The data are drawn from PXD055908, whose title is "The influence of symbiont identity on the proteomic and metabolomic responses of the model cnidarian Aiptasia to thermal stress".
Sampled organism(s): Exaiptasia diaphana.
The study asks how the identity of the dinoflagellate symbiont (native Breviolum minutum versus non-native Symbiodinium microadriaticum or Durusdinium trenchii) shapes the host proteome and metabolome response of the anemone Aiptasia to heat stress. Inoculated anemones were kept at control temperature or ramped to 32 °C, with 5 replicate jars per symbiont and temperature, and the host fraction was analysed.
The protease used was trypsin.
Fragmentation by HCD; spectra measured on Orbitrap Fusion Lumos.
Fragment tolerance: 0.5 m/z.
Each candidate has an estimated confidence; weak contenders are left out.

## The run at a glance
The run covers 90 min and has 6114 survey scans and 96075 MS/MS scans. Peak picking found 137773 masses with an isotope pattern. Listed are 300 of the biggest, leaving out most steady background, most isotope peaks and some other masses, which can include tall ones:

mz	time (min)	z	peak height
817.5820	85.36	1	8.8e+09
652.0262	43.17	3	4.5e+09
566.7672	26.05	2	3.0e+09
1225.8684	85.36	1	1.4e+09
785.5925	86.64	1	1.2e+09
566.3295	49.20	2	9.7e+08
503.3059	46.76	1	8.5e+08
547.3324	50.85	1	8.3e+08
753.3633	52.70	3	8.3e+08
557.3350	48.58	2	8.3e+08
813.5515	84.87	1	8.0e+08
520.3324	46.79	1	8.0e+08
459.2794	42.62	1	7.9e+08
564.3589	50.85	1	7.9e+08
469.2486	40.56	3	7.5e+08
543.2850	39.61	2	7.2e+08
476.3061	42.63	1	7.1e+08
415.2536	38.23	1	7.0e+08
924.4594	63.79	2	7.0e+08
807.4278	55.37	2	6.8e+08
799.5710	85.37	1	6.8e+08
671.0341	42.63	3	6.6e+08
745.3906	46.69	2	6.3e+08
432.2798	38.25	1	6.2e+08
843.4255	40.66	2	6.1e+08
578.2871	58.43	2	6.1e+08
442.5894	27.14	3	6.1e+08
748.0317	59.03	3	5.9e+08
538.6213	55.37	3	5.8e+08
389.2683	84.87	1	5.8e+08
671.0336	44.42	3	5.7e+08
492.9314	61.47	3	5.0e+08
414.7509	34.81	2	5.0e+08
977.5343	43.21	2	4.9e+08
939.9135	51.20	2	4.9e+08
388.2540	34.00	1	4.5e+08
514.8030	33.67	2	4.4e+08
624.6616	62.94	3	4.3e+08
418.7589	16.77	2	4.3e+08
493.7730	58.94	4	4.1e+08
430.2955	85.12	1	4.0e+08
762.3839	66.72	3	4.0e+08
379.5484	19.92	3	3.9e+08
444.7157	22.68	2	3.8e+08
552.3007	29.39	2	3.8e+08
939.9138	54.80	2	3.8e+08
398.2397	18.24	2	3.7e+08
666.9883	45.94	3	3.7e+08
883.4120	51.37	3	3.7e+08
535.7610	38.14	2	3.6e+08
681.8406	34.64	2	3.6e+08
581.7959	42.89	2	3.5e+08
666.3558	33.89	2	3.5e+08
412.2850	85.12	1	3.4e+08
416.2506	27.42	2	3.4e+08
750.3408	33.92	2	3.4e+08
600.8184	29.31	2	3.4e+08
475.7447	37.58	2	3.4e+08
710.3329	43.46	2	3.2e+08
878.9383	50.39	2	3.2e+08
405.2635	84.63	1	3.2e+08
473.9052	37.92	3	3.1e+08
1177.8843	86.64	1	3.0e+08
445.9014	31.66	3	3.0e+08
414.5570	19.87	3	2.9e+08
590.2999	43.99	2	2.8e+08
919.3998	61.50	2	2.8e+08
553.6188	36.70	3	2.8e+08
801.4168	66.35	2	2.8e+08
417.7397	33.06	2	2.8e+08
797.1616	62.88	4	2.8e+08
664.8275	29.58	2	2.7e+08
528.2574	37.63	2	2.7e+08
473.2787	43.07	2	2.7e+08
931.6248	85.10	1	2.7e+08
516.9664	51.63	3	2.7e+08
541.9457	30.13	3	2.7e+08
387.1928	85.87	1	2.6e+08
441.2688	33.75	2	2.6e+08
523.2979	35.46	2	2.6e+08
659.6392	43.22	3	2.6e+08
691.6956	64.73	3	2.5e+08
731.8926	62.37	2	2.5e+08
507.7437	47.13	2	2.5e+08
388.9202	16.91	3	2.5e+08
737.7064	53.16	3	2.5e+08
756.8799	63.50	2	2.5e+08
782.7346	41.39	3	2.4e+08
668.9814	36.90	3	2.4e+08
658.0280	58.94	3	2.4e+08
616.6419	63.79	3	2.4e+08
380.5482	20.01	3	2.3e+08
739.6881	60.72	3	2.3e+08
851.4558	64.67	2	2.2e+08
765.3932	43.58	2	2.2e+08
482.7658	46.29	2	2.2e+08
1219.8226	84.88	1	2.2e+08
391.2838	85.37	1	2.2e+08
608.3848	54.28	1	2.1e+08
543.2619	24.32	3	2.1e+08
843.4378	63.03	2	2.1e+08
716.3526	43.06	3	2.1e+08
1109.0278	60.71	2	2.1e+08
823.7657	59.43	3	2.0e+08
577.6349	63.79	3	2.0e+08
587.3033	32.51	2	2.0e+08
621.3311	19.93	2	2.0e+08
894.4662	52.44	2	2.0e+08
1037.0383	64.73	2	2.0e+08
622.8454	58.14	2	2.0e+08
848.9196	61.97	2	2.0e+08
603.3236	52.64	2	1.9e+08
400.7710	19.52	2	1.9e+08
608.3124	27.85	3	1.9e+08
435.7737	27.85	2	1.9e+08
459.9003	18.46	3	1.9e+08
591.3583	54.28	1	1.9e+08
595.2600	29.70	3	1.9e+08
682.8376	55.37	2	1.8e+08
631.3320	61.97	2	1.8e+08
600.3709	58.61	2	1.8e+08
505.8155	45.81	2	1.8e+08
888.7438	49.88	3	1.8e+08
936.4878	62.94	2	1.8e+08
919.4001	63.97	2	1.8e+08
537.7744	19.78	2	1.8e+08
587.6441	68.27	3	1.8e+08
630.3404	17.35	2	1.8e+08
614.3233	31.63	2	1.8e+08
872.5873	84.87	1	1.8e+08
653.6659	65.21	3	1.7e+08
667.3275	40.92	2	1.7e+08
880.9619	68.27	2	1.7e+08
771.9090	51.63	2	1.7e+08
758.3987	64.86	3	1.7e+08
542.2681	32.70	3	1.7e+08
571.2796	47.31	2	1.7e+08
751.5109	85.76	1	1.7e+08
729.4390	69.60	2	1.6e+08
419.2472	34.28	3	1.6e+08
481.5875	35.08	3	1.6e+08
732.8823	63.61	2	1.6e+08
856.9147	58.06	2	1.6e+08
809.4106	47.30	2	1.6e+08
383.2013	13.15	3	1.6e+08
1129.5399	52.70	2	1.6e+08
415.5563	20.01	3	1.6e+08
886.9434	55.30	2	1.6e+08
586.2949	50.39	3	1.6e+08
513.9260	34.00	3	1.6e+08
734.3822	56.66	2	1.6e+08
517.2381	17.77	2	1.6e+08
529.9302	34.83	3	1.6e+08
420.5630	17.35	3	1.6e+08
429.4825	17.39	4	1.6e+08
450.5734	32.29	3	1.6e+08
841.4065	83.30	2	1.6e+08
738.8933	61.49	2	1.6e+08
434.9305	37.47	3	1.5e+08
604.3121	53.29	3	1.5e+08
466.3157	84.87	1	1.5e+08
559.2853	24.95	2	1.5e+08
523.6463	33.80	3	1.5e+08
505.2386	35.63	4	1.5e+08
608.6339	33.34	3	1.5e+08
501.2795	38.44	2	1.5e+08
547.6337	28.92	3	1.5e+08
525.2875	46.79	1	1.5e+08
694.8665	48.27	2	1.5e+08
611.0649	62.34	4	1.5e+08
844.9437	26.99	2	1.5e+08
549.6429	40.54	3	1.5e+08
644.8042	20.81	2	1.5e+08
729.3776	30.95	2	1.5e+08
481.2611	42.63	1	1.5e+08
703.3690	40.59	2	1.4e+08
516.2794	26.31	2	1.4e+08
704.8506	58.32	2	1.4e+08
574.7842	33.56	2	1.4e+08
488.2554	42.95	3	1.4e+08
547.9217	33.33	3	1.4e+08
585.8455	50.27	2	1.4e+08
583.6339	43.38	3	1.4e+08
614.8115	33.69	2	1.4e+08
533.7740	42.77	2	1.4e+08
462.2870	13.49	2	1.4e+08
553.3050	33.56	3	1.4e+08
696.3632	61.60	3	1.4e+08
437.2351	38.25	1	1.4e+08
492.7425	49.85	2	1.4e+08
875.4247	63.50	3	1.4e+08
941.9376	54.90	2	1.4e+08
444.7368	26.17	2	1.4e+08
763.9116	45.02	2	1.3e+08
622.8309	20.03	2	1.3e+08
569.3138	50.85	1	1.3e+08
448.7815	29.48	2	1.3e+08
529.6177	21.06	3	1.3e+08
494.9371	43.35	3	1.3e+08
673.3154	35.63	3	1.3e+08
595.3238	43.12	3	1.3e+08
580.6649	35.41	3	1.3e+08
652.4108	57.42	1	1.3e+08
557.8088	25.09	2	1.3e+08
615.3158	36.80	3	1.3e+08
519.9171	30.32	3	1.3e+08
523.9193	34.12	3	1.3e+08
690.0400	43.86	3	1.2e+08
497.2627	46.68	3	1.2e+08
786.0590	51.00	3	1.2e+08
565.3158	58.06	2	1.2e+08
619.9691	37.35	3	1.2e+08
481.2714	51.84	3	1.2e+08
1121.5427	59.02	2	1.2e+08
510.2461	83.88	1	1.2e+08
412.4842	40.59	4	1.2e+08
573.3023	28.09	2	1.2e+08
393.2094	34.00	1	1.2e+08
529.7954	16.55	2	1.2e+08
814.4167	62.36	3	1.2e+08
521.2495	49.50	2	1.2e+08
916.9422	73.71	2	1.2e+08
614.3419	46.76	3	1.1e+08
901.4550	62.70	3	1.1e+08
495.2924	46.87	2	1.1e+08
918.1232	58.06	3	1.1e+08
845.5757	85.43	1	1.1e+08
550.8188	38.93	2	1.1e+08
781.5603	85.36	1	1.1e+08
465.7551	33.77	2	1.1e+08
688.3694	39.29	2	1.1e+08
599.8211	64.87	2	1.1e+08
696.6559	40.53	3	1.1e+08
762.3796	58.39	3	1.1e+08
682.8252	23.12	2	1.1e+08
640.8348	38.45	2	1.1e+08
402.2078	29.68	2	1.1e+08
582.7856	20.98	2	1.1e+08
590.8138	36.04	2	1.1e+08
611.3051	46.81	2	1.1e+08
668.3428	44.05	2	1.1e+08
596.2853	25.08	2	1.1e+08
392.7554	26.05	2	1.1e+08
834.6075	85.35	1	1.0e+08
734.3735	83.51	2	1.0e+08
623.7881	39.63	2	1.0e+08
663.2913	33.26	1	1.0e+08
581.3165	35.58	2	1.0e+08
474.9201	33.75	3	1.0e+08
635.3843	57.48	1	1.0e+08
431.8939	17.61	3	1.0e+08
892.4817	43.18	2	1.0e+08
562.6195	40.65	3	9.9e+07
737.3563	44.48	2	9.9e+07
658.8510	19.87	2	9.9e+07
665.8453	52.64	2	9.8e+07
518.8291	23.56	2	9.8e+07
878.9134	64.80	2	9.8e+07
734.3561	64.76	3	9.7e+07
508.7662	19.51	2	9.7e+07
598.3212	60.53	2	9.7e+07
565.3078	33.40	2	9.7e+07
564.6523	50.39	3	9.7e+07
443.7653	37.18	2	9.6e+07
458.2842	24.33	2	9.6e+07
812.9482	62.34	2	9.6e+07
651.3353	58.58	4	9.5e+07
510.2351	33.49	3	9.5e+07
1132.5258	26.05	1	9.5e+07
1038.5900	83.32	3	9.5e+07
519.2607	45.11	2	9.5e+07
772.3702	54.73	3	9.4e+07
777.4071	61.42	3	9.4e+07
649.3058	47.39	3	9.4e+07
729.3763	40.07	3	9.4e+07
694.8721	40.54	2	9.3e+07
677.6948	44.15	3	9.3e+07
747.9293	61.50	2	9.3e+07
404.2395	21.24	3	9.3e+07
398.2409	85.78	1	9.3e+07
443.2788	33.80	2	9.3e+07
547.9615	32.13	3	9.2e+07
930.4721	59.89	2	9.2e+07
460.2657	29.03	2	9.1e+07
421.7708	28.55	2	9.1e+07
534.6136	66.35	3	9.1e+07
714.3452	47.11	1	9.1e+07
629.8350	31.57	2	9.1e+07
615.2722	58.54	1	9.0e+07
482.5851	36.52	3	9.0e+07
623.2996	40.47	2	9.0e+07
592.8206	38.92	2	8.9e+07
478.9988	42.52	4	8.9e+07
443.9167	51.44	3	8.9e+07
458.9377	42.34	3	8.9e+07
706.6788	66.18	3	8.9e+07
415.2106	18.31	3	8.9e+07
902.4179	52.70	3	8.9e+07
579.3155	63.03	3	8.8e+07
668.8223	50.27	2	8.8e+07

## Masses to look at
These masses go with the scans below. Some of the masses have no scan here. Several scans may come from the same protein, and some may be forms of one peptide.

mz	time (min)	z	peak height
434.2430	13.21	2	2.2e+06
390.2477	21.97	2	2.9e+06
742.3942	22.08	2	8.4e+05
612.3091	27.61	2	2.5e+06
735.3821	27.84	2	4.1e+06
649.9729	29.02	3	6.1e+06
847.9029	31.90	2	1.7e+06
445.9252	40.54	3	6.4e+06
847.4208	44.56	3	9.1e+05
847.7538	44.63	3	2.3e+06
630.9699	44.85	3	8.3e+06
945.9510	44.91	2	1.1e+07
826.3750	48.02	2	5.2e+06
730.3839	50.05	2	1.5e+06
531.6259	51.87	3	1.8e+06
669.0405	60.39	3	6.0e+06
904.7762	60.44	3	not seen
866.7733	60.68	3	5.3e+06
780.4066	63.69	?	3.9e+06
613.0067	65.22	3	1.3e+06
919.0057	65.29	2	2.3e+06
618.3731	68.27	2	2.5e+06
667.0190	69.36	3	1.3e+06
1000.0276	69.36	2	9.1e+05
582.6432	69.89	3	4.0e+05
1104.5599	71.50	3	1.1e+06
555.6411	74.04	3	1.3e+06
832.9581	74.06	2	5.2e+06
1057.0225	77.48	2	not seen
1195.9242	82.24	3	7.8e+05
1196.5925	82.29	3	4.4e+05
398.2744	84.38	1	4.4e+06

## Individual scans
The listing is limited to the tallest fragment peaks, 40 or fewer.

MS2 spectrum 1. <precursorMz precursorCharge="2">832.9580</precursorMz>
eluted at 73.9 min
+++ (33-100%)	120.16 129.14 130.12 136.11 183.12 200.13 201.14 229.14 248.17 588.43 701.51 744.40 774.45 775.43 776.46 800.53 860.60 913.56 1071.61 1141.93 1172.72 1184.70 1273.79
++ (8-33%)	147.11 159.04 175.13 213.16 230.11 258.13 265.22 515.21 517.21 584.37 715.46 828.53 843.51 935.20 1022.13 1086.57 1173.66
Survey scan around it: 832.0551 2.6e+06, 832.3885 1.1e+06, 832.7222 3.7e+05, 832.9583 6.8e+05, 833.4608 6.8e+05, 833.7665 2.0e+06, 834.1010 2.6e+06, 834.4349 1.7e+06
Match: DIYTGDSLVINLITK, probability 99%
Marked peaks: {"y_1-H2O": 129.14, "immonium Y": 136.11, "y_1": 147.11, "a_2": 201.14, "b_2": 229.14, "y_2": 248.17, "y_5": 588.43, "y_6": 701.51, "y_14 2+": 775.43, "y_7": 800.53, "y_8": 913.56, "y_11": 1172.72, "y_11 isotope": 1173.66, "y_12": 1273.79}

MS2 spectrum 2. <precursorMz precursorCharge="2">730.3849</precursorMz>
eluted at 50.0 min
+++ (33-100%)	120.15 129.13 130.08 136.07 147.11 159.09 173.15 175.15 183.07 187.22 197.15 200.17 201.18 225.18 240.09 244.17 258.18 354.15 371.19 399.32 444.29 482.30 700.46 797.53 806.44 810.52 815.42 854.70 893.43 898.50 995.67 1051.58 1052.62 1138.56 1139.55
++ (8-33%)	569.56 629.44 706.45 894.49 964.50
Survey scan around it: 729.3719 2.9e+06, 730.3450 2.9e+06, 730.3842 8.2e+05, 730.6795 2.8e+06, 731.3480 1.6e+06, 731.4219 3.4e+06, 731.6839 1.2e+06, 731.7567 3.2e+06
Match: SLESLDLSGNPISK, probability 90%
Marked peaks: {"y_1-H2O": 129.13, "y_1": 147.11, "a_2": 173.15, "b_2-H2O": 183.07, "b_2": 201.18, "y_4": 444.29, "y_8": 815.42}

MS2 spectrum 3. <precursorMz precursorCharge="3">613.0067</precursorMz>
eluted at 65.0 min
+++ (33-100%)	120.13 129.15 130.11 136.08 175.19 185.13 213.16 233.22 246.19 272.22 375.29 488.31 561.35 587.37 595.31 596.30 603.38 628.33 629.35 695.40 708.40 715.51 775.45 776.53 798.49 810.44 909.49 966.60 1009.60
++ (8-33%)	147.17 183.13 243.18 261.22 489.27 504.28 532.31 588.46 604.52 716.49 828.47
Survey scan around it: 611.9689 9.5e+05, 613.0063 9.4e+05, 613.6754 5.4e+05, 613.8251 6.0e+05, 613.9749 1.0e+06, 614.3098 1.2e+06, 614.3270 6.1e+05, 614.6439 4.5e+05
Match: LPPDVGSLTELQVLEAR, probability 99%
Marked peaks: {"y_1": 175.19, "a_2": 183.13, "y_2": 246.19, "y_3": 375.29, "y_4": 488.31, "b_5-H2O": 504.28, "y_5": 587.37, "y_5 isotope": 588.46, "y_13 2+": 708.40, "y_6": 715.51, "y_6 isotope": 716.49, "y_7": 828.47, "b_10": 1009.60}

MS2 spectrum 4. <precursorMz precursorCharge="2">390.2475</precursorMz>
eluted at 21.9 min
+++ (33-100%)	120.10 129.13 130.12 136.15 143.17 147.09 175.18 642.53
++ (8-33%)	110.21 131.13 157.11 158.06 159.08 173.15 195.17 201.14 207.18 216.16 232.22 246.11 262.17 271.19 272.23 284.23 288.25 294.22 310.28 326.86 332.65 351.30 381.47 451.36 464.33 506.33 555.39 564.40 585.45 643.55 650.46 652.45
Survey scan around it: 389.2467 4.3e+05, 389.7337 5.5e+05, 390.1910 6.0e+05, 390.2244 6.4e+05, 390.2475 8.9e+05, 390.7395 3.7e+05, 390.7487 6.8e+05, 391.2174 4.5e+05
Match: HGLLALR, probability 95%
Marked peaks: {"y_1-H2O": 157.11, "y_1": 175.18, "b_2": 195.17, "y_2-NH3": 271.19, "y_2": 288.25, "parent-H2O 2+": 381.47, "a_5": 464.33, "y_5": 585.45, "y_6": 642.53, "y_6 isotope": 643.55}

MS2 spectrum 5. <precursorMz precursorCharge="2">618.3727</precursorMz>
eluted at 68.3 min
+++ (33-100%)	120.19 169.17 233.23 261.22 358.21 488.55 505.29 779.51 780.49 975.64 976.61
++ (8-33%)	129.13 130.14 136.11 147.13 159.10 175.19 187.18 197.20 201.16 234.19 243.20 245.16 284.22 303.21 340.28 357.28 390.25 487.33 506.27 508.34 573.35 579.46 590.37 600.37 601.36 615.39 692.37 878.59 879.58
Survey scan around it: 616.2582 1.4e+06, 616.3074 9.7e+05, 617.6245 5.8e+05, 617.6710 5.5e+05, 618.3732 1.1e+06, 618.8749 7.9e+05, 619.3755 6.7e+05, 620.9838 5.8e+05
Match: FLPVSLAFLTK, probability 99%
Marked peaks: {"y_1-H2O": 129.13, "y_1": 147.13, "a_2": 233.23, "b_2-H2O": 243.20, "b_2": 261.22, "b_3-H2O": 340.28, "b_3": 358.21, "y_7 2+": 390.25, "y_9 2+": 488.55, "y_4": 508.34, "y_5": 579.46, "y_6": 692.37, "y_7": 779.51, "y_7 isotope": 780.49, "y_8": 878.59, "y_8 isotope": 879.58, "y_9": 975.64, "y_9 isotope": 976.61}

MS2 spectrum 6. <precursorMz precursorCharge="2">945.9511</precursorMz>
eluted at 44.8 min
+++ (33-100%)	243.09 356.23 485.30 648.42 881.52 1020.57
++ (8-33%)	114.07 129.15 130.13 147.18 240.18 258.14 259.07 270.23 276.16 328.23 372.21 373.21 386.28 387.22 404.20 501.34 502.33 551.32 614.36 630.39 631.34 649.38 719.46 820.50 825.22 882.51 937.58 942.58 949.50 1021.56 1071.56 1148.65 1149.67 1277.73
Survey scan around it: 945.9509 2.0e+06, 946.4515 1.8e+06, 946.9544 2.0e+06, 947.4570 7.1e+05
Match: [Acetyl]-AELEEEKAETAPFQEK, probability 99%
Marked peaks: {"b_1": 114.07, "y_1-H2O": 129.15, "y_1": 147.18, "b_2": 243.09, "y_2-H2O": 258.14, "y_2": 276.16, "a_3": 328.23, "b_3": 356.23, "y_3-H2O": 386.28, "y_3-NH3": 387.22, "y_3": 404.20, "b_4": 485.30, "y_4": 551.32, "b_5": 614.36, "y_5-H2O or y_11-H2O 2+": 630.39, "y_5": 648.42, "y_5 isotope": 649.38, "y_6": 719.46, "y_7": 820.50, "y_14 2+": 825.22, "b_8": 942.58, "y_8": 949.50, "y_9": 1020.57, "y_9 isotope": 1021.56, "b_9": 1071.56, "y_10": 1148.65, "y_10 isotope": 1149.67, "y_11": 1277.73}

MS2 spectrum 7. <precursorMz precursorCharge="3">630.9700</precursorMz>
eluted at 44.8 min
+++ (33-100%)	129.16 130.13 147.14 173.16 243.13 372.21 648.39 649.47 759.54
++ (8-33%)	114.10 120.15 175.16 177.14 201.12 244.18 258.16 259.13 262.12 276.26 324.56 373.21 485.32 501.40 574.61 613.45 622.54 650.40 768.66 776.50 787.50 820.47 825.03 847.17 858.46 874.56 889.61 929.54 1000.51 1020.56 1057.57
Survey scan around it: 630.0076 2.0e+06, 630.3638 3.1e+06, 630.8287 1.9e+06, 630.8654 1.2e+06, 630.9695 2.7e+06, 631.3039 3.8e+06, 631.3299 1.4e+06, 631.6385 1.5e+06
Same neutral mass as scan 6, at another charge and at about the same time. Recurring here: that scan's b_2, b_4, y_1, y_2, y_5, y_7, y_9 and y_14 2+.
Match: [Acetyl]-AELEEEKAETAPFQEK, probability 99%
Marked peaks: {"b_1": 114.10, "immonium F": 120.15, "y_1-H2O": 129.16, "y_1": 147.14, "b_2": 243.13, "y_2-H2O": 258.16, "y_2": 276.26, "b_6 2+": 372.21, "b_4": 485.32, "b_11-H2O 2+": 613.45, "b_11 2+": 622.54, "y_5": 648.39, "y_5 isotope": 649.47, "y_13 2+": 768.66, "y_7": 820.47, "y_14 2+": 825.03, "y_15 2+": 889.61, "y_9": 1020.56}

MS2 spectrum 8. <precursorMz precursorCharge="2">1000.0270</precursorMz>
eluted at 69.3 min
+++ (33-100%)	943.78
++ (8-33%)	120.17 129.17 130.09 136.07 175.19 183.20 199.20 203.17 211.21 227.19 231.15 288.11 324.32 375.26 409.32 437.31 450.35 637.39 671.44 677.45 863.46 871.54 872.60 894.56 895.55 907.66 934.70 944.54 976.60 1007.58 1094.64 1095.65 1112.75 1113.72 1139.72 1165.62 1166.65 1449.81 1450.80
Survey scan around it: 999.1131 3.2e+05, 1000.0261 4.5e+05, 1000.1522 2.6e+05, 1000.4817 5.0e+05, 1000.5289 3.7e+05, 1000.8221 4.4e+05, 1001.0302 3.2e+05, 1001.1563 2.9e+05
Match: LPPEIGNLASLQEFDISR, probability 99%
Marked peaks: {"immonium F": 120.17, "y_1": 175.19, "a_2": 183.20, "b_2": 211.21, "y_3": 375.26, "a_4": 409.32, "b_4": 437.31, "y_5": 637.39, "y_7": 894.56, "y_17-H2O 2+": 934.70, "y_17 2+": 943.78, "y_8": 1007.58, "y_9": 1094.64, "y_9 isotope": 1095.65, "y_10": 1165.62, "y_10 isotope": 1166.65, "y_13": 1449.81, "y_13 isotope": 1450.80}

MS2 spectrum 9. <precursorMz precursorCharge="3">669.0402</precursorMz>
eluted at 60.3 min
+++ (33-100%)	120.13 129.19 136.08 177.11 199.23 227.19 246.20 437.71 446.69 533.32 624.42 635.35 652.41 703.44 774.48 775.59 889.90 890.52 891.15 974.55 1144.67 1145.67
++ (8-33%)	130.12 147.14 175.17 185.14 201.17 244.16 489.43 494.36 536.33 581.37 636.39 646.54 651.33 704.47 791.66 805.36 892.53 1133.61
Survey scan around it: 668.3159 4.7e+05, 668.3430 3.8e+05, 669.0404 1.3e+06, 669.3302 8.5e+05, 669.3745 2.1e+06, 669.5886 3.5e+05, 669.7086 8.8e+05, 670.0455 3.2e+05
Match: ILPVDSHVGISIAGLTADAR, probability 99%
Marked peaks: {"y_1": 175.17, "a_2": 199.23, "b_2": 227.19, "y_2": 246.20, "y_5": 533.32, "y_6": 646.54, "y_7": 703.44, "y_7 isotope": 704.47, "y_8": 774.48, "y_8 isotope": 775.59, "y_18 2+": 889.90, "y_10": 974.55, "y_12": 1144.67, "y_12 isotope": 1145.67}

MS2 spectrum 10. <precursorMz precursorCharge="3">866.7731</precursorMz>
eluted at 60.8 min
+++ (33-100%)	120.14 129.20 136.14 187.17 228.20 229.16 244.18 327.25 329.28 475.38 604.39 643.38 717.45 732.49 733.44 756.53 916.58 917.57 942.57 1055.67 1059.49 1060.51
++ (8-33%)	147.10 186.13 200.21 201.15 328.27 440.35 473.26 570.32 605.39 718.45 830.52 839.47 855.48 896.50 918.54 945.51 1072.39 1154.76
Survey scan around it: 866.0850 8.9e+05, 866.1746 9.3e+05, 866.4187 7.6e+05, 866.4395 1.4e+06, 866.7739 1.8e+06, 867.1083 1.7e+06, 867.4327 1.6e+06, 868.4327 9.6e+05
Match: unidentified

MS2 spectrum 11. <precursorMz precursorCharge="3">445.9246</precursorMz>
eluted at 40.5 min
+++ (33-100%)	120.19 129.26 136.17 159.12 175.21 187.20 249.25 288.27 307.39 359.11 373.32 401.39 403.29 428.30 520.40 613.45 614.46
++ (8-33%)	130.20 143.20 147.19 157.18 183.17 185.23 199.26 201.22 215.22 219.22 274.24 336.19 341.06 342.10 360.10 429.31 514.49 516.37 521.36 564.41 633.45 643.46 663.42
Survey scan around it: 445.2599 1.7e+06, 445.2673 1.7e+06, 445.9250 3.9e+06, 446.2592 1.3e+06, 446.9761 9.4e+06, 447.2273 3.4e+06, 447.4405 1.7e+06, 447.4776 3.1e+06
Match: STGKDITLFVVR, probability 85%
Marked peaks: {"immonium F": 120.19, "y_1-H2O": 157.18, "y_1": 175.21, "y_2": 274.24, "y_3": 373.32, "y_4": 520.40, "y_4 isotope": 521.36, "y_5": 633.45}

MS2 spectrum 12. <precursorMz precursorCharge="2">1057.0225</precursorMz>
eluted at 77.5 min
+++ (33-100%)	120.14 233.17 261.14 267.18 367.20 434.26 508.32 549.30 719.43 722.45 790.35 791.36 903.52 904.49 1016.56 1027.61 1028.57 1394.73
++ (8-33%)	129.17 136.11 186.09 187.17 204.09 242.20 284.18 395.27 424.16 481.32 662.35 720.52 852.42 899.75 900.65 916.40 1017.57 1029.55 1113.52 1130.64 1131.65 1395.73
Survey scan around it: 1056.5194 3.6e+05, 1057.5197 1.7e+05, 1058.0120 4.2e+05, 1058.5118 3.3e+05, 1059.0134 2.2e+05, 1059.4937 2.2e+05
Match: FFPYYTYNILAGLDTEGK selected as M+1, probability 99%
Marked peaks: {"y_1-H2O": 129.17, "immonium Y": 136.11, "y_2-H2O": 186.09, "y_2-NH3": 187.17, "y_2": 204.09, "a_2": 267.18, "y_4": 434.26, "y_5": 549.30, "y_6": 662.35, "y_7": 719.43, "y_7 isotope": 720.52, "y_8": 790.35, "y_8 isotope": 791.36, "y_15-H2O 2+ or y_15-NH3 2+": 852.42, "y_9": 903.52, "y_9 isotope": 904.49, "y_10": 1016.56, "y_10 isotope": 1017.57, "y_11-NH3": 1113.52, "y_11": 1130.64, "y_13": 1394.73, "y_13 isotope": 1395.73}

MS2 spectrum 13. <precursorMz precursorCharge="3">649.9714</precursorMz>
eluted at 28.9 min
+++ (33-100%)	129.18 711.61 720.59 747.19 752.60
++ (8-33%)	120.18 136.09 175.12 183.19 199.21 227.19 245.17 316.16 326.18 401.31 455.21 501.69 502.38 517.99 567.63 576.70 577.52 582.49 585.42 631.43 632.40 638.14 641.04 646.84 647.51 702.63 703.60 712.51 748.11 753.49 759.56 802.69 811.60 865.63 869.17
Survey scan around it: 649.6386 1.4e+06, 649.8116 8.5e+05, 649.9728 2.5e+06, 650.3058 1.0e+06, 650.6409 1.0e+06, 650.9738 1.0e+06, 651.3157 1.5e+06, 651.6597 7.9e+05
Match: FAPEPEM[Oxidation]EEIETKPER, probability 90%
Marked peaks: {"immonium F": 120.18, "y_1": 175.12, "b_3": 316.16, "y_3": 401.31, "y_8 2+": 501.69, "y_14 3+": 577.52, "y_12 2+": 752.60, "y_6": 759.56, "y_14 2+": 865.63}

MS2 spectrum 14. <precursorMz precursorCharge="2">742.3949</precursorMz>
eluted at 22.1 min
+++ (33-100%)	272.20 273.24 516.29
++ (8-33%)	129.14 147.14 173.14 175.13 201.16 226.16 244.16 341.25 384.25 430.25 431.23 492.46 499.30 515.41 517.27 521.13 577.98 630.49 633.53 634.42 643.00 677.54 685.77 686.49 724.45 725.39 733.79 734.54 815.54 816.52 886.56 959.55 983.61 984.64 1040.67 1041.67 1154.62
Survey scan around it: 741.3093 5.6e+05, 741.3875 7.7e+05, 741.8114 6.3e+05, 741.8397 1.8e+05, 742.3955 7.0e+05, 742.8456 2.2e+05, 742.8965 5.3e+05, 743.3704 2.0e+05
Match: ISENGPAGKDNILR, probability 99%
Marked peaks: {"a_2": 173.14, "y_1": 175.13, "b_2": 201.16, "y_3-NH3": 384.25, "y_9 2+": 492.46, "y_4": 515.41, "y_10 2+": 521.13, "y_11 2+": 577.98, "y_5": 630.49, "y_12-H2O 2+": 633.53, "parent-H2O 2+": 733.79, "y_7": 815.54, "y_7 isotope": 816.52, "y_8": 886.56, "y_9": 983.61, "y_9 isotope": 984.64, "y_10": 1040.67, "y_10 isotope": 1041.67, "y_11": 1154.62}

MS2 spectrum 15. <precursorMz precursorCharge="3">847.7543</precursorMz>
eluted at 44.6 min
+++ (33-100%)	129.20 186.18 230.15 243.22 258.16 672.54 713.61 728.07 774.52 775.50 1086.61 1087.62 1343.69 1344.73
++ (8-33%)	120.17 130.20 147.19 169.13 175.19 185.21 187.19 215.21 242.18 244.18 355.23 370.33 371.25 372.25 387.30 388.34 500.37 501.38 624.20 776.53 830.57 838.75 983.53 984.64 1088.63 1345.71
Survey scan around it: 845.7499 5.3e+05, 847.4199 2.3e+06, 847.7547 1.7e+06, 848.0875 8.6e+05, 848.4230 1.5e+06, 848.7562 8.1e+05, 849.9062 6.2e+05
Match: GQGELQQLEITPC[Carbamidomethyl]PSQPC[Carbamidomethyl]ELKK selected as M+1, probability 90%
Marked peaks: {"y_1-H2O": 129.20, "y_1": 147.19, "b_2-NH3": 169.13, "b_2": 186.18, "a_3": 215.21, "b_3": 243.22, "b_4-NH3": 355.23, "y_3-H2O": 370.33, "y_3-NH3 or b_7 2+": 371.25, "y_3": 388.34, "y_4-NH3": 500.37, "y_10 2+": 624.20, "y_11 2+": 672.54, "b_13 2+": 728.07, "y_6": 774.52, "y_6 isotope": 775.50, "b_9": 983.53, "y_9": 1086.61, "y_9 isotope": 1087.62, "y_11": 1343.69, "y_11 isotope": 1344.73}

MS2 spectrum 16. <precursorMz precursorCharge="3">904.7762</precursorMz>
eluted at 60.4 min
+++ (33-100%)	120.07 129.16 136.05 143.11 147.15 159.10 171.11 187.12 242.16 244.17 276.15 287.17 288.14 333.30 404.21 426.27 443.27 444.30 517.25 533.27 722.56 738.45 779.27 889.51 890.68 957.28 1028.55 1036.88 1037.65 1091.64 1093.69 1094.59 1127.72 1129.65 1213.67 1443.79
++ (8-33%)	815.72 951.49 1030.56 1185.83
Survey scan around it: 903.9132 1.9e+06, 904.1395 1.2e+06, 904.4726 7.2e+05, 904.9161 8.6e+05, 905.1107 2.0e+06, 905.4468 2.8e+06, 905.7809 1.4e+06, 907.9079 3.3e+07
Match: no confident match

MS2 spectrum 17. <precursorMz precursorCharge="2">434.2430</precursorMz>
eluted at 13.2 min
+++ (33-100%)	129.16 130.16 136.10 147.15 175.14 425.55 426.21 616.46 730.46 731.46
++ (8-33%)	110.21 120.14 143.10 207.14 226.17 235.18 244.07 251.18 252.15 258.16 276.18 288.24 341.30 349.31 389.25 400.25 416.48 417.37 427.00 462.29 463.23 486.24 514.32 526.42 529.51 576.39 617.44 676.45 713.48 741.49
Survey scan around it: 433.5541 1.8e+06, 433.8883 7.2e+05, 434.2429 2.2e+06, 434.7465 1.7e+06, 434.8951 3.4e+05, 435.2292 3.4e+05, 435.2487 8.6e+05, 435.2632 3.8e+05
Match: HNSLQLR, probability 95%
Marked peaks: {"y_1": 175.14, "b_2-NH3": 235.18, "b_2": 252.15, "y_2": 288.24, "parent-H2O 2+": 425.55, "y_4": 529.51, "y_5": 616.46, "y_5 isotope": 617.44, "b_6-NH3": 676.45, "y_6-NH3": 713.48, "y_6": 730.46, "y_6 isotope": 731.46}

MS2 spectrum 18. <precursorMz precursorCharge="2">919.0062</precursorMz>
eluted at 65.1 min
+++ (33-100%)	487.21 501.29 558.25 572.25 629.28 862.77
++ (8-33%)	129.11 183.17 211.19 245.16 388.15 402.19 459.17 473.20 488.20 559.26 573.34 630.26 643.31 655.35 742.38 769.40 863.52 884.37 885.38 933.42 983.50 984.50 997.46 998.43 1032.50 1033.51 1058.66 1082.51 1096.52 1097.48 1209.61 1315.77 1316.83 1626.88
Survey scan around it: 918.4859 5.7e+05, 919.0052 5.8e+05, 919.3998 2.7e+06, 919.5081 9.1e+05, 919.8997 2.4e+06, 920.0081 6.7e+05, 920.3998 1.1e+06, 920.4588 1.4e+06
Match: LPPDVGSLTELQVLEAR, probability 90%
Marked peaks: {"a_2": 183.17, "b_2": 211.19, "y_16 2+": 862.77, "y_9": 1058.66, "y_12": 1315.77, "y_12 isotope": 1316.83, "y_15": 1626.88}

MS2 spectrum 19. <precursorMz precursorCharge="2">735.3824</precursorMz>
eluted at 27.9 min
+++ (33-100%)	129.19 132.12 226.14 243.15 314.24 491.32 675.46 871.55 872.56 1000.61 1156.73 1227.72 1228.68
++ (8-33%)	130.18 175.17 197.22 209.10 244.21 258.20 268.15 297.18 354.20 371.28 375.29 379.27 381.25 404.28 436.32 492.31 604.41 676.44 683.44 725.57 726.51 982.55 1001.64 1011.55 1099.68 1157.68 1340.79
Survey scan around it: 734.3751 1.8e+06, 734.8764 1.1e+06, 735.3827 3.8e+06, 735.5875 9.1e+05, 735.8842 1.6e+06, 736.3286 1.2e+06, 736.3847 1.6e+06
Match: NQAGVEPVALSQEK, probability 99%
Marked peaks: {"y_1-H2O": 129.19, "b_2-NH3": 226.14, "b_2": 243.15, "y_2-H2O": 258.20, "b_3-NH3": 297.18, "b_3": 314.24, "b_4-NH3": 354.20, "b_4": 371.28, "y_3": 404.28, "y_8 2+": 436.32, "y_4": 491.32, "y_4 isotope": 492.31, "y_5": 604.41, "y_6": 675.46, "y_6 isotope": 676.44, "y_8": 871.55, "y_8 isotope": 872.56, "y_9-H2O": 982.55, "y_9": 1000.61, "y_9 isotope": 1001.64, "y_10": 1099.68, "y_11": 1156.73, "y_11 isotope": 1157.68, "y_12": 1227.72, "y_12 isotope": 1228.68}

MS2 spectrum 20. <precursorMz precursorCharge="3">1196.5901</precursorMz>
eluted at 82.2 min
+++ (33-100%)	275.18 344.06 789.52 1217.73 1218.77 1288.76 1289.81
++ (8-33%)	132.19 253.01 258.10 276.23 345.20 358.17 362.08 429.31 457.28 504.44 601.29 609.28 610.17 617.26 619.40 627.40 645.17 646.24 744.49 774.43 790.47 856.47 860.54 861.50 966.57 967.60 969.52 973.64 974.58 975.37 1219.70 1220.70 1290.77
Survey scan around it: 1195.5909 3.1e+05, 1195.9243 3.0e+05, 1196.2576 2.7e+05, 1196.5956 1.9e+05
Match: NC[Carbamidomethyl]SIGLVGLNQDFVTYDDDAVAPFLAGLDQTKK selected as M+3, probability 70%; alternatively NC[Carbamidomethyl]SIGLVGLN[Deamidated]QDFVTYDDDAVAPFLAGLDQTKK selected as M+2, probability 15%
Marked peaks (top candidate): {"y_4 2+": 253.01, "b_2-NH3": 258.10, "b_2 or y_2": 275.18, "b_3-H2O": 344.06, "b_3": 362.08, "b_4-H2O": 457.28, "y_4": 504.44, "y_5-H2O": 601.29, "y_5": 619.40, "y_12 2+ or b_6": 645.17, "b_7": 744.49, "y_7": 789.52, "y_7 isotope": 790.47, "y_8": 860.54, "y_9": 973.64, "y_11": 1217.73, "y_12": 1288.76, "y_12 isotope": 1289.81}

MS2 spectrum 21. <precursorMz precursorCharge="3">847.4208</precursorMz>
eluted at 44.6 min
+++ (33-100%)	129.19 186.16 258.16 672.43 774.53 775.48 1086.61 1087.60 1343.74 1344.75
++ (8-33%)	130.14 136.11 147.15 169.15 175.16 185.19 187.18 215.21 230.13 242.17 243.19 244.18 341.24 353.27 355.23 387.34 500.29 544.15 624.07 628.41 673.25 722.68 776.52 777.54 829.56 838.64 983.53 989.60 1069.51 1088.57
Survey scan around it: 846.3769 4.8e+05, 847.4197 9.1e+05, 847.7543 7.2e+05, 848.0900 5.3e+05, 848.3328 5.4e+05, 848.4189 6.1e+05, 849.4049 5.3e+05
Match: GQGELQQLEITPC[Carbamidomethyl]PSQPC[Carbamidomethyl]ELKK, probability 90%
Marked peaks: {"y_1-H2O": 129.19, "y_1": 147.15, "b_2-NH3": 169.15, "b_2": 186.16, "a_3": 215.21, "b_3": 243.19, "b_4-NH3": 355.23, "y_4-NH3": 500.29, "y_9 2+": 544.15, "y_10 2+": 624.07, "y_11 2+": 672.43, "y_12 2+": 722.68, "y_6": 774.53, "y_6 isotope": 775.48, "b_9": 983.53, "y_8": 989.60, "y_9-NH3": 1069.51, "y_9": 1086.61, "y_9 isotope": 1087.60, "y_11": 1343.74, "y_11 isotope": 1344.75}

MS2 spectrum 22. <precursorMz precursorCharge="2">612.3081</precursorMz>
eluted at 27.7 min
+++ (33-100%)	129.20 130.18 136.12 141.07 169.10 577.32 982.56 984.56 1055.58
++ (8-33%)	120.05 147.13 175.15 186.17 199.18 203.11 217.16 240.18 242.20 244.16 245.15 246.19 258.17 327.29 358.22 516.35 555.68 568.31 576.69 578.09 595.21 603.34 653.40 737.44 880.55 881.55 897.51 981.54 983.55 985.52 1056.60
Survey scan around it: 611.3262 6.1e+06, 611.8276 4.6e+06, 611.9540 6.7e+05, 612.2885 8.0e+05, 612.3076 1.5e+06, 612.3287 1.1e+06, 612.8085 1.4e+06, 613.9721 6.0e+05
Match: APASC[Carbamidomethyl]INTYVK, probability 99%
Marked peaks: {"y_1-H2O": 129.20, "immonium Y": 136.12, "a_2": 141.07, "y_1": 147.13, "b_2": 169.10, "b_3": 240.18, "y_2": 246.19, "b_4": 327.29, "parent-H2O 2+": 603.34, "y_6": 737.44, "y_7-NH3": 880.55, "y_7": 897.51, "y_8": 984.56, "y_8 isotope": 985.52, "y_9": 1055.58, "y_9 isotope": 1056.60}

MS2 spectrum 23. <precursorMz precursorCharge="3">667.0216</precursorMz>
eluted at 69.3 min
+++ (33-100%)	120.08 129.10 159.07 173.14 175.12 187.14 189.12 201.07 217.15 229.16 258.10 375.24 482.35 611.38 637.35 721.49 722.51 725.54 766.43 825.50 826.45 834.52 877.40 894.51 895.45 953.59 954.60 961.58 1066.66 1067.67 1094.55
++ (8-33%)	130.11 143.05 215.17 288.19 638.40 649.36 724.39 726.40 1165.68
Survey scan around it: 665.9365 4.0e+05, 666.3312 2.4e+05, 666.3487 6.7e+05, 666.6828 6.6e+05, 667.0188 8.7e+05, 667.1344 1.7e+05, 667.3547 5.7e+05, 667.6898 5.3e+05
Same neutral mass as scan 8, in a different charge state and at about the same time. Recurring here: scan 8's y_1, y_3, y_5, y_7, y_9 and y_10.
Match: LPPEIGNLASLQEFDISR, probability 99%
Marked peaks: {"immonium F": 120.08, "y_1": 175.12, "y_3": 375.24, "y_5": 637.35, "b_7": 721.49, "b_7 isotope": 722.51, "y_13 2+": 725.54, "y_6": 766.43, "b_8": 834.52, "y_7": 894.51, "y_7 isotope": 895.45, "y_9": 1094.55, "y_10": 1165.68}

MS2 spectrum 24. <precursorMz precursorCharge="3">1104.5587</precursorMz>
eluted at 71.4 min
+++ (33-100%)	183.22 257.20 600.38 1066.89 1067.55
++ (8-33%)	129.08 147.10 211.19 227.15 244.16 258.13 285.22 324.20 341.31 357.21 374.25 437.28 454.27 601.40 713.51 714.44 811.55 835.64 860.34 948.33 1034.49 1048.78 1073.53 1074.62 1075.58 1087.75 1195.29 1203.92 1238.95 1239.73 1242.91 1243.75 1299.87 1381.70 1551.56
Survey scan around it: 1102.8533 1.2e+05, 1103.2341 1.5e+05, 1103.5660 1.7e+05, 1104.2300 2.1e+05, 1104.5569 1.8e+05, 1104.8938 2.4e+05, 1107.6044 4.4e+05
Match: LPPEIGNLASLQEFDISRNDIC[Carbamidomethyl]DIPENIK selected as M+1, probability 75%; alternatively LPPEIGN[Deamidated]LASLQEFDISRNDIC[Carbamidomethyl]DIPENIK, probability 5%; alternatively LPPEIGNLASLQEFDISRN[Deamidated]DIC[Carbamidomethyl]DIPENIK, probability 5%
Marked peaks (top candidate): {"y_1-H2O": 129.08, "y_1": 147.10, "a_2": 183.22, "b_2": 211.19, "y_3-NH3 or y_6 2+": 357.21, "y_3": 374.25, "b_4": 437.28, "y_5": 600.38, "y_5 isotope": 601.40, "y_6": 713.51, "y_6 isotope": 714.44, "y_7-NH3": 811.55, "y_27 3+": 1034.49, "y_28 3+": 1066.89, "b_11-H2O": 1087.75, "y_20 2+": 1203.92, "y_21 2+": 1238.95, "b_23 2+": 1299.87}

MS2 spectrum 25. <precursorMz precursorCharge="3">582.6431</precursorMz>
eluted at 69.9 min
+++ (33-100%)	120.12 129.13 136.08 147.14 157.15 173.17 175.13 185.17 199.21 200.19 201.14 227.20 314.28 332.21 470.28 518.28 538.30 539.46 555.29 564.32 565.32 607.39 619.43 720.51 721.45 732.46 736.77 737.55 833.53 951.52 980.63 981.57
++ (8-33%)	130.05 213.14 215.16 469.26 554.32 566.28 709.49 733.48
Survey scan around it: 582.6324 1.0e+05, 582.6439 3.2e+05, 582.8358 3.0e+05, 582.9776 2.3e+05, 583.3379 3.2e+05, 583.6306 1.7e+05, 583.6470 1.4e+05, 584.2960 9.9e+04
Match: unassigned

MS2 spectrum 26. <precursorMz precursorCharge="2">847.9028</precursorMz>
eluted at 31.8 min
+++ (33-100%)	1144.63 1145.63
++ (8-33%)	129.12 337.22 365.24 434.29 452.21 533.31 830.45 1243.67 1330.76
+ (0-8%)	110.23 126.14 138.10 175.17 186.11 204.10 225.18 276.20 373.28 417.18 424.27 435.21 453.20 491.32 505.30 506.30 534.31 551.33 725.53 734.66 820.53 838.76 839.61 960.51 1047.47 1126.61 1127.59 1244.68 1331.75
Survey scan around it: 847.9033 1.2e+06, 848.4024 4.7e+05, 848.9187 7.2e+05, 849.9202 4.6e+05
Match: [Acetyl]-ANHSVPSSNAGGVWNR, probability 90%
Marked peaks: {"immonium H": 110.23, "y_1": 175.17, "a_3": 337.22, "b_3": 365.24, "a_4": 424.27, "b_4-H2O": 434.29, "b_4": 452.21, "b_4 isotope": 453.20, "b_5-H2O": 533.31, "b_5": 551.33, "y_14-H2O 2+": 725.53, "y_14 2+": 734.66, "y_9": 960.51, "y_11-H2O": 1126.61, "y_11-NH3": 1127.59, "y_11": 1144.63, "y_11 isotope": 1145.63, "y_12": 1243.67, "y_12 isotope": 1244.68, "y_13": 1330.76, "y_13 isotope": 1331.75}

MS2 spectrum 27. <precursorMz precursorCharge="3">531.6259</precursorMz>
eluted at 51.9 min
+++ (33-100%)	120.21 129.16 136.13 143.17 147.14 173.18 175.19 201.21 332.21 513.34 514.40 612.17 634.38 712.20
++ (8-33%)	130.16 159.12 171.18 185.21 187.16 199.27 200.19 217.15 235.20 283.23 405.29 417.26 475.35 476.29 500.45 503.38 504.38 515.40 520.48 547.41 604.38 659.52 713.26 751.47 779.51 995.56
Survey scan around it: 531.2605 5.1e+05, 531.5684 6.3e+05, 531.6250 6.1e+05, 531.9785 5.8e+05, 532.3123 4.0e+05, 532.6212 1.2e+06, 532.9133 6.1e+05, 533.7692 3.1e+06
Match: AVSLVKDVFSAATER, probability 99%
Marked peaks: {"immonium F": 120.21, "a_2": 143.17, "b_2": 171.18, "y_1": 175.19, "y_3": 405.29, "y_13 3+": 475.35, "y_4": 476.29, "y_5": 547.41, "y_11 2+": 612.17, "y_6": 634.38, "y_12-H2O 2+": 659.52, "y_13 2+": 712.20, "y_9": 995.56}

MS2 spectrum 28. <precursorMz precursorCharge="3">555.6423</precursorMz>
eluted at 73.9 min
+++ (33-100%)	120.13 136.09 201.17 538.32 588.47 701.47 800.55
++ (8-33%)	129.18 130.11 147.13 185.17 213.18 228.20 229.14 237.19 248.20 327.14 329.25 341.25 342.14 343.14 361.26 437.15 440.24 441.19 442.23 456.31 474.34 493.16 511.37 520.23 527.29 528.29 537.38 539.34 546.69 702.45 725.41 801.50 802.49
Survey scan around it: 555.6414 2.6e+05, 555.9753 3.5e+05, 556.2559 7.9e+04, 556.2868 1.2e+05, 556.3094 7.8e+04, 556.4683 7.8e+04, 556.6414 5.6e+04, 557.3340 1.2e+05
Same neutral mass as scan 1, in a different charge state and at about the same time. Recurring here: that scan's b_2, y_1, y_2, y_5, y_6 and y_7.
Match: DIYTGDSLVINLITK, probability 99%
Marked peaks: {"y_1-NH3": 130.11, "immonium Y": 136.09, "y_1": 147.13, "a_2": 201.17, "b_2": 229.14, "y_2": 248.20, "y_3": 361.26, "y_4-H2O": 456.31, "y_4": 474.34, "b_4": 493.16, "y_5": 588.47, "y_6": 701.47, "y_6 isotope": 702.45, "y_7": 800.55, "y_7 isotope": 801.50}

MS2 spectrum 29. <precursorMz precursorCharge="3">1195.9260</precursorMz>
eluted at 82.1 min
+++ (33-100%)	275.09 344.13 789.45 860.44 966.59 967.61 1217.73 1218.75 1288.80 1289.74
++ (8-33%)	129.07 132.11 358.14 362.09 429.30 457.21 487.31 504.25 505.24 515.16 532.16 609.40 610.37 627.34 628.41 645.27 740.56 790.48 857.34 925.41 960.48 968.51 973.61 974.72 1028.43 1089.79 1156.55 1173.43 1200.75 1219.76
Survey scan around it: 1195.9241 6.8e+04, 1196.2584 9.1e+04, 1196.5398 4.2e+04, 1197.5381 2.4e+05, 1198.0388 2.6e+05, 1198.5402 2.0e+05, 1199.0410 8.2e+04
Match: NC[Carbamidomethyl]SIGLVGLNQDFVTYDDDAVAPFLAGLDQTKK selected as M+1, probability 90%
Marked peaks: {"y_1-H2O": 129.07, "b_2": 275.09, "b_3-H2O": 344.13, "b_3": 362.09, "b_4-H2O": 457.21, "y_4-NH3 or y_9 2+": 487.31, "y_4": 504.25, "b_5-NH3": 515.16, "b_5": 532.16, "y_11 2+": 609.40, "b_6": 645.27, "y_7": 789.45, "y_7 isotope": 790.48, "y_8": 860.44, "y_9": 973.61, "b_10": 1028.43, "b_11": 1156.55, "y_11": 1217.73, "y_11 isotope": 1218.75, "y_12": 1288.80, "y_12 isotope": 1289.74}

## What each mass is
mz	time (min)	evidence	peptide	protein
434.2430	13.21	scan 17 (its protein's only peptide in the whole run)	HNSLQLR	Ribosomal protein L15 (A0A913XGQ6) (rests on one peptide)
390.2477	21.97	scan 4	HGLLALR	Proteasome subunit alpha type (A0A913WPF6)
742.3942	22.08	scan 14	ISENGPAGKDNILR	PDZ domain-containing protein (A0A913YDQ7)
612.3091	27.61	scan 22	APASC[Carbamidomethyl]INTYVK	Diacylglycerol kinase (A0A913XD57)
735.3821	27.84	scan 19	NQAGVEPVALSQEK	Proteasome subunit beta (A0A913YS72)
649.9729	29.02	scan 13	FAPEPEM[Oxidation]EEIETKPER	PDZ domain-containing protein (A0A913YDQ7)
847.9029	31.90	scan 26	[Acetyl]-ANHSVPSSNAGGVWNR	Diacylglycerol kinase (A0A913XD57)
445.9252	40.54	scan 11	STGKDITLFVVR	PDZ domain-containing protein (A0A913YDQ7)
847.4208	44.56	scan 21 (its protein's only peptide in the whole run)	GQGELQQLEITPC[Carbamidomethyl]PSQPC[Carbamidomethyl]ELKK	MD-2-related lipid-recognition domain-containing protein (A0A913X0M1) (rests on one peptide)
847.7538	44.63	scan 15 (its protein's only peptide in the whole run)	GQGELQQLEITPC[Carbamidomethyl]PSQPC[Carbamidomethyl]ELKK selected as M+1	MD-2-related lipid-recognition domain-containing protein (A0A913X0M1) (rests on one peptide)
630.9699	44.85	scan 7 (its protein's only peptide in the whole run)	[Acetyl]-AELEEEKAETAPFQEK	PA domain-containing protein (A0A913YR96) (rests on one peptide)
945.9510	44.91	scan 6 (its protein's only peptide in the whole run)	[Acetyl]-AELEEEKAETAPFQEK	PA domain-containing protein (A0A913YR96) (rests on one peptide)
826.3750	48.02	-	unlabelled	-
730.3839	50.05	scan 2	SLESLDLSGNPISK	PDZ domain-containing protein (A0A913YDQ7)
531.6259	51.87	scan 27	AVSLVKDVFSAATER	Proteasome subunit beta (A0A913YS72)
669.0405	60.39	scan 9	ILPVDSHVGISIAGLTADAR	Proteasome subunit alpha type (A0A913WPF6)
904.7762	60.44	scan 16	unlabelled	-
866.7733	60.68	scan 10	unlabelled	-
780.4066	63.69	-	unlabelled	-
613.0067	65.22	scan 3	LPPDVGSLTELQVLEAR	PDZ domain-containing protein (A0A913YDQ7)
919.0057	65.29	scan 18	LPPDVGSLTELQVLEAR	PDZ domain-containing protein (A0A913YDQ7)
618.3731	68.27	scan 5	FLPVSLAFLTK	PDZ domain-containing protein (A0A913YDQ7)
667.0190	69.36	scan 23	LPPEIGNLASLQEFDISR	PDZ domain-containing protein (A0A913YDQ7)
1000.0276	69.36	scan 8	LPPEIGNLASLQEFDISR	PDZ domain-containing protein (A0A913YDQ7)
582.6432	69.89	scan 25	unlabelled	-
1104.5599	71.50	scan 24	LPPEIGNLASLQEFDISRNDIC[Carbamidomethyl]DIPENIK selected as M+1 (uncertain)	PDZ domain-containing protein (A0A913YDQ7)
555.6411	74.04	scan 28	DIYTGDSLVINLITK	Proteasome subunit beta (A0A913YS72)
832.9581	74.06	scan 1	DIYTGDSLVINLITK	Proteasome subunit beta (A0A913YS72)
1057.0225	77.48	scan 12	FFPYYTYNILAGLDTEGK selected as M+1	Proteasome subunit beta (A0A913YS72)
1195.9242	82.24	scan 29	NC[Carbamidomethyl]SIGLVGLNQDFVTYDDDAVAPFLAGLDQTKK selected as M+1	Proteasome subunit alpha type (A0A913WPF6)
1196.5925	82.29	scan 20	NC[Carbamidomethyl]SIGLVGLNQDFVTYDDDAVAPFLAGLDQTKK selected as M+3 (uncertain)	Proteasome subunit alpha type (A0A913WPF6)
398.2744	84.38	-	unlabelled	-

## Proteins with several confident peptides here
- Scans 1, 12, 19, 27 and 28: 4 peptides of Proteasome subunit beta (A0A913YS72). These scans cover residues 117-134 and 147-190 of its 203 residues.
- Scans 2, 3, 5, 8, 11, 13, 14, 18, 23 and 24: 8 peptides of PDZ domain-containing protein (A0A913YDQ7). These scans cover residues 74-102, 106-119, 143-159, 165-175, 711-724, 751-762 and 821-836 of its 2143 residues.
- Scans 4, 9, 20 and 29: 3 peptides of Proteasome subunit alpha type (A0A913WPF6). These scans cover residues 63-82, 190-196 and 209-241 of its 279 residues.
- Scans 22 and 26: 2 peptides of Diacylglycerol kinase (A0A913XD57). These scans cover residues 2-17 and 439-449 of its 943 residues.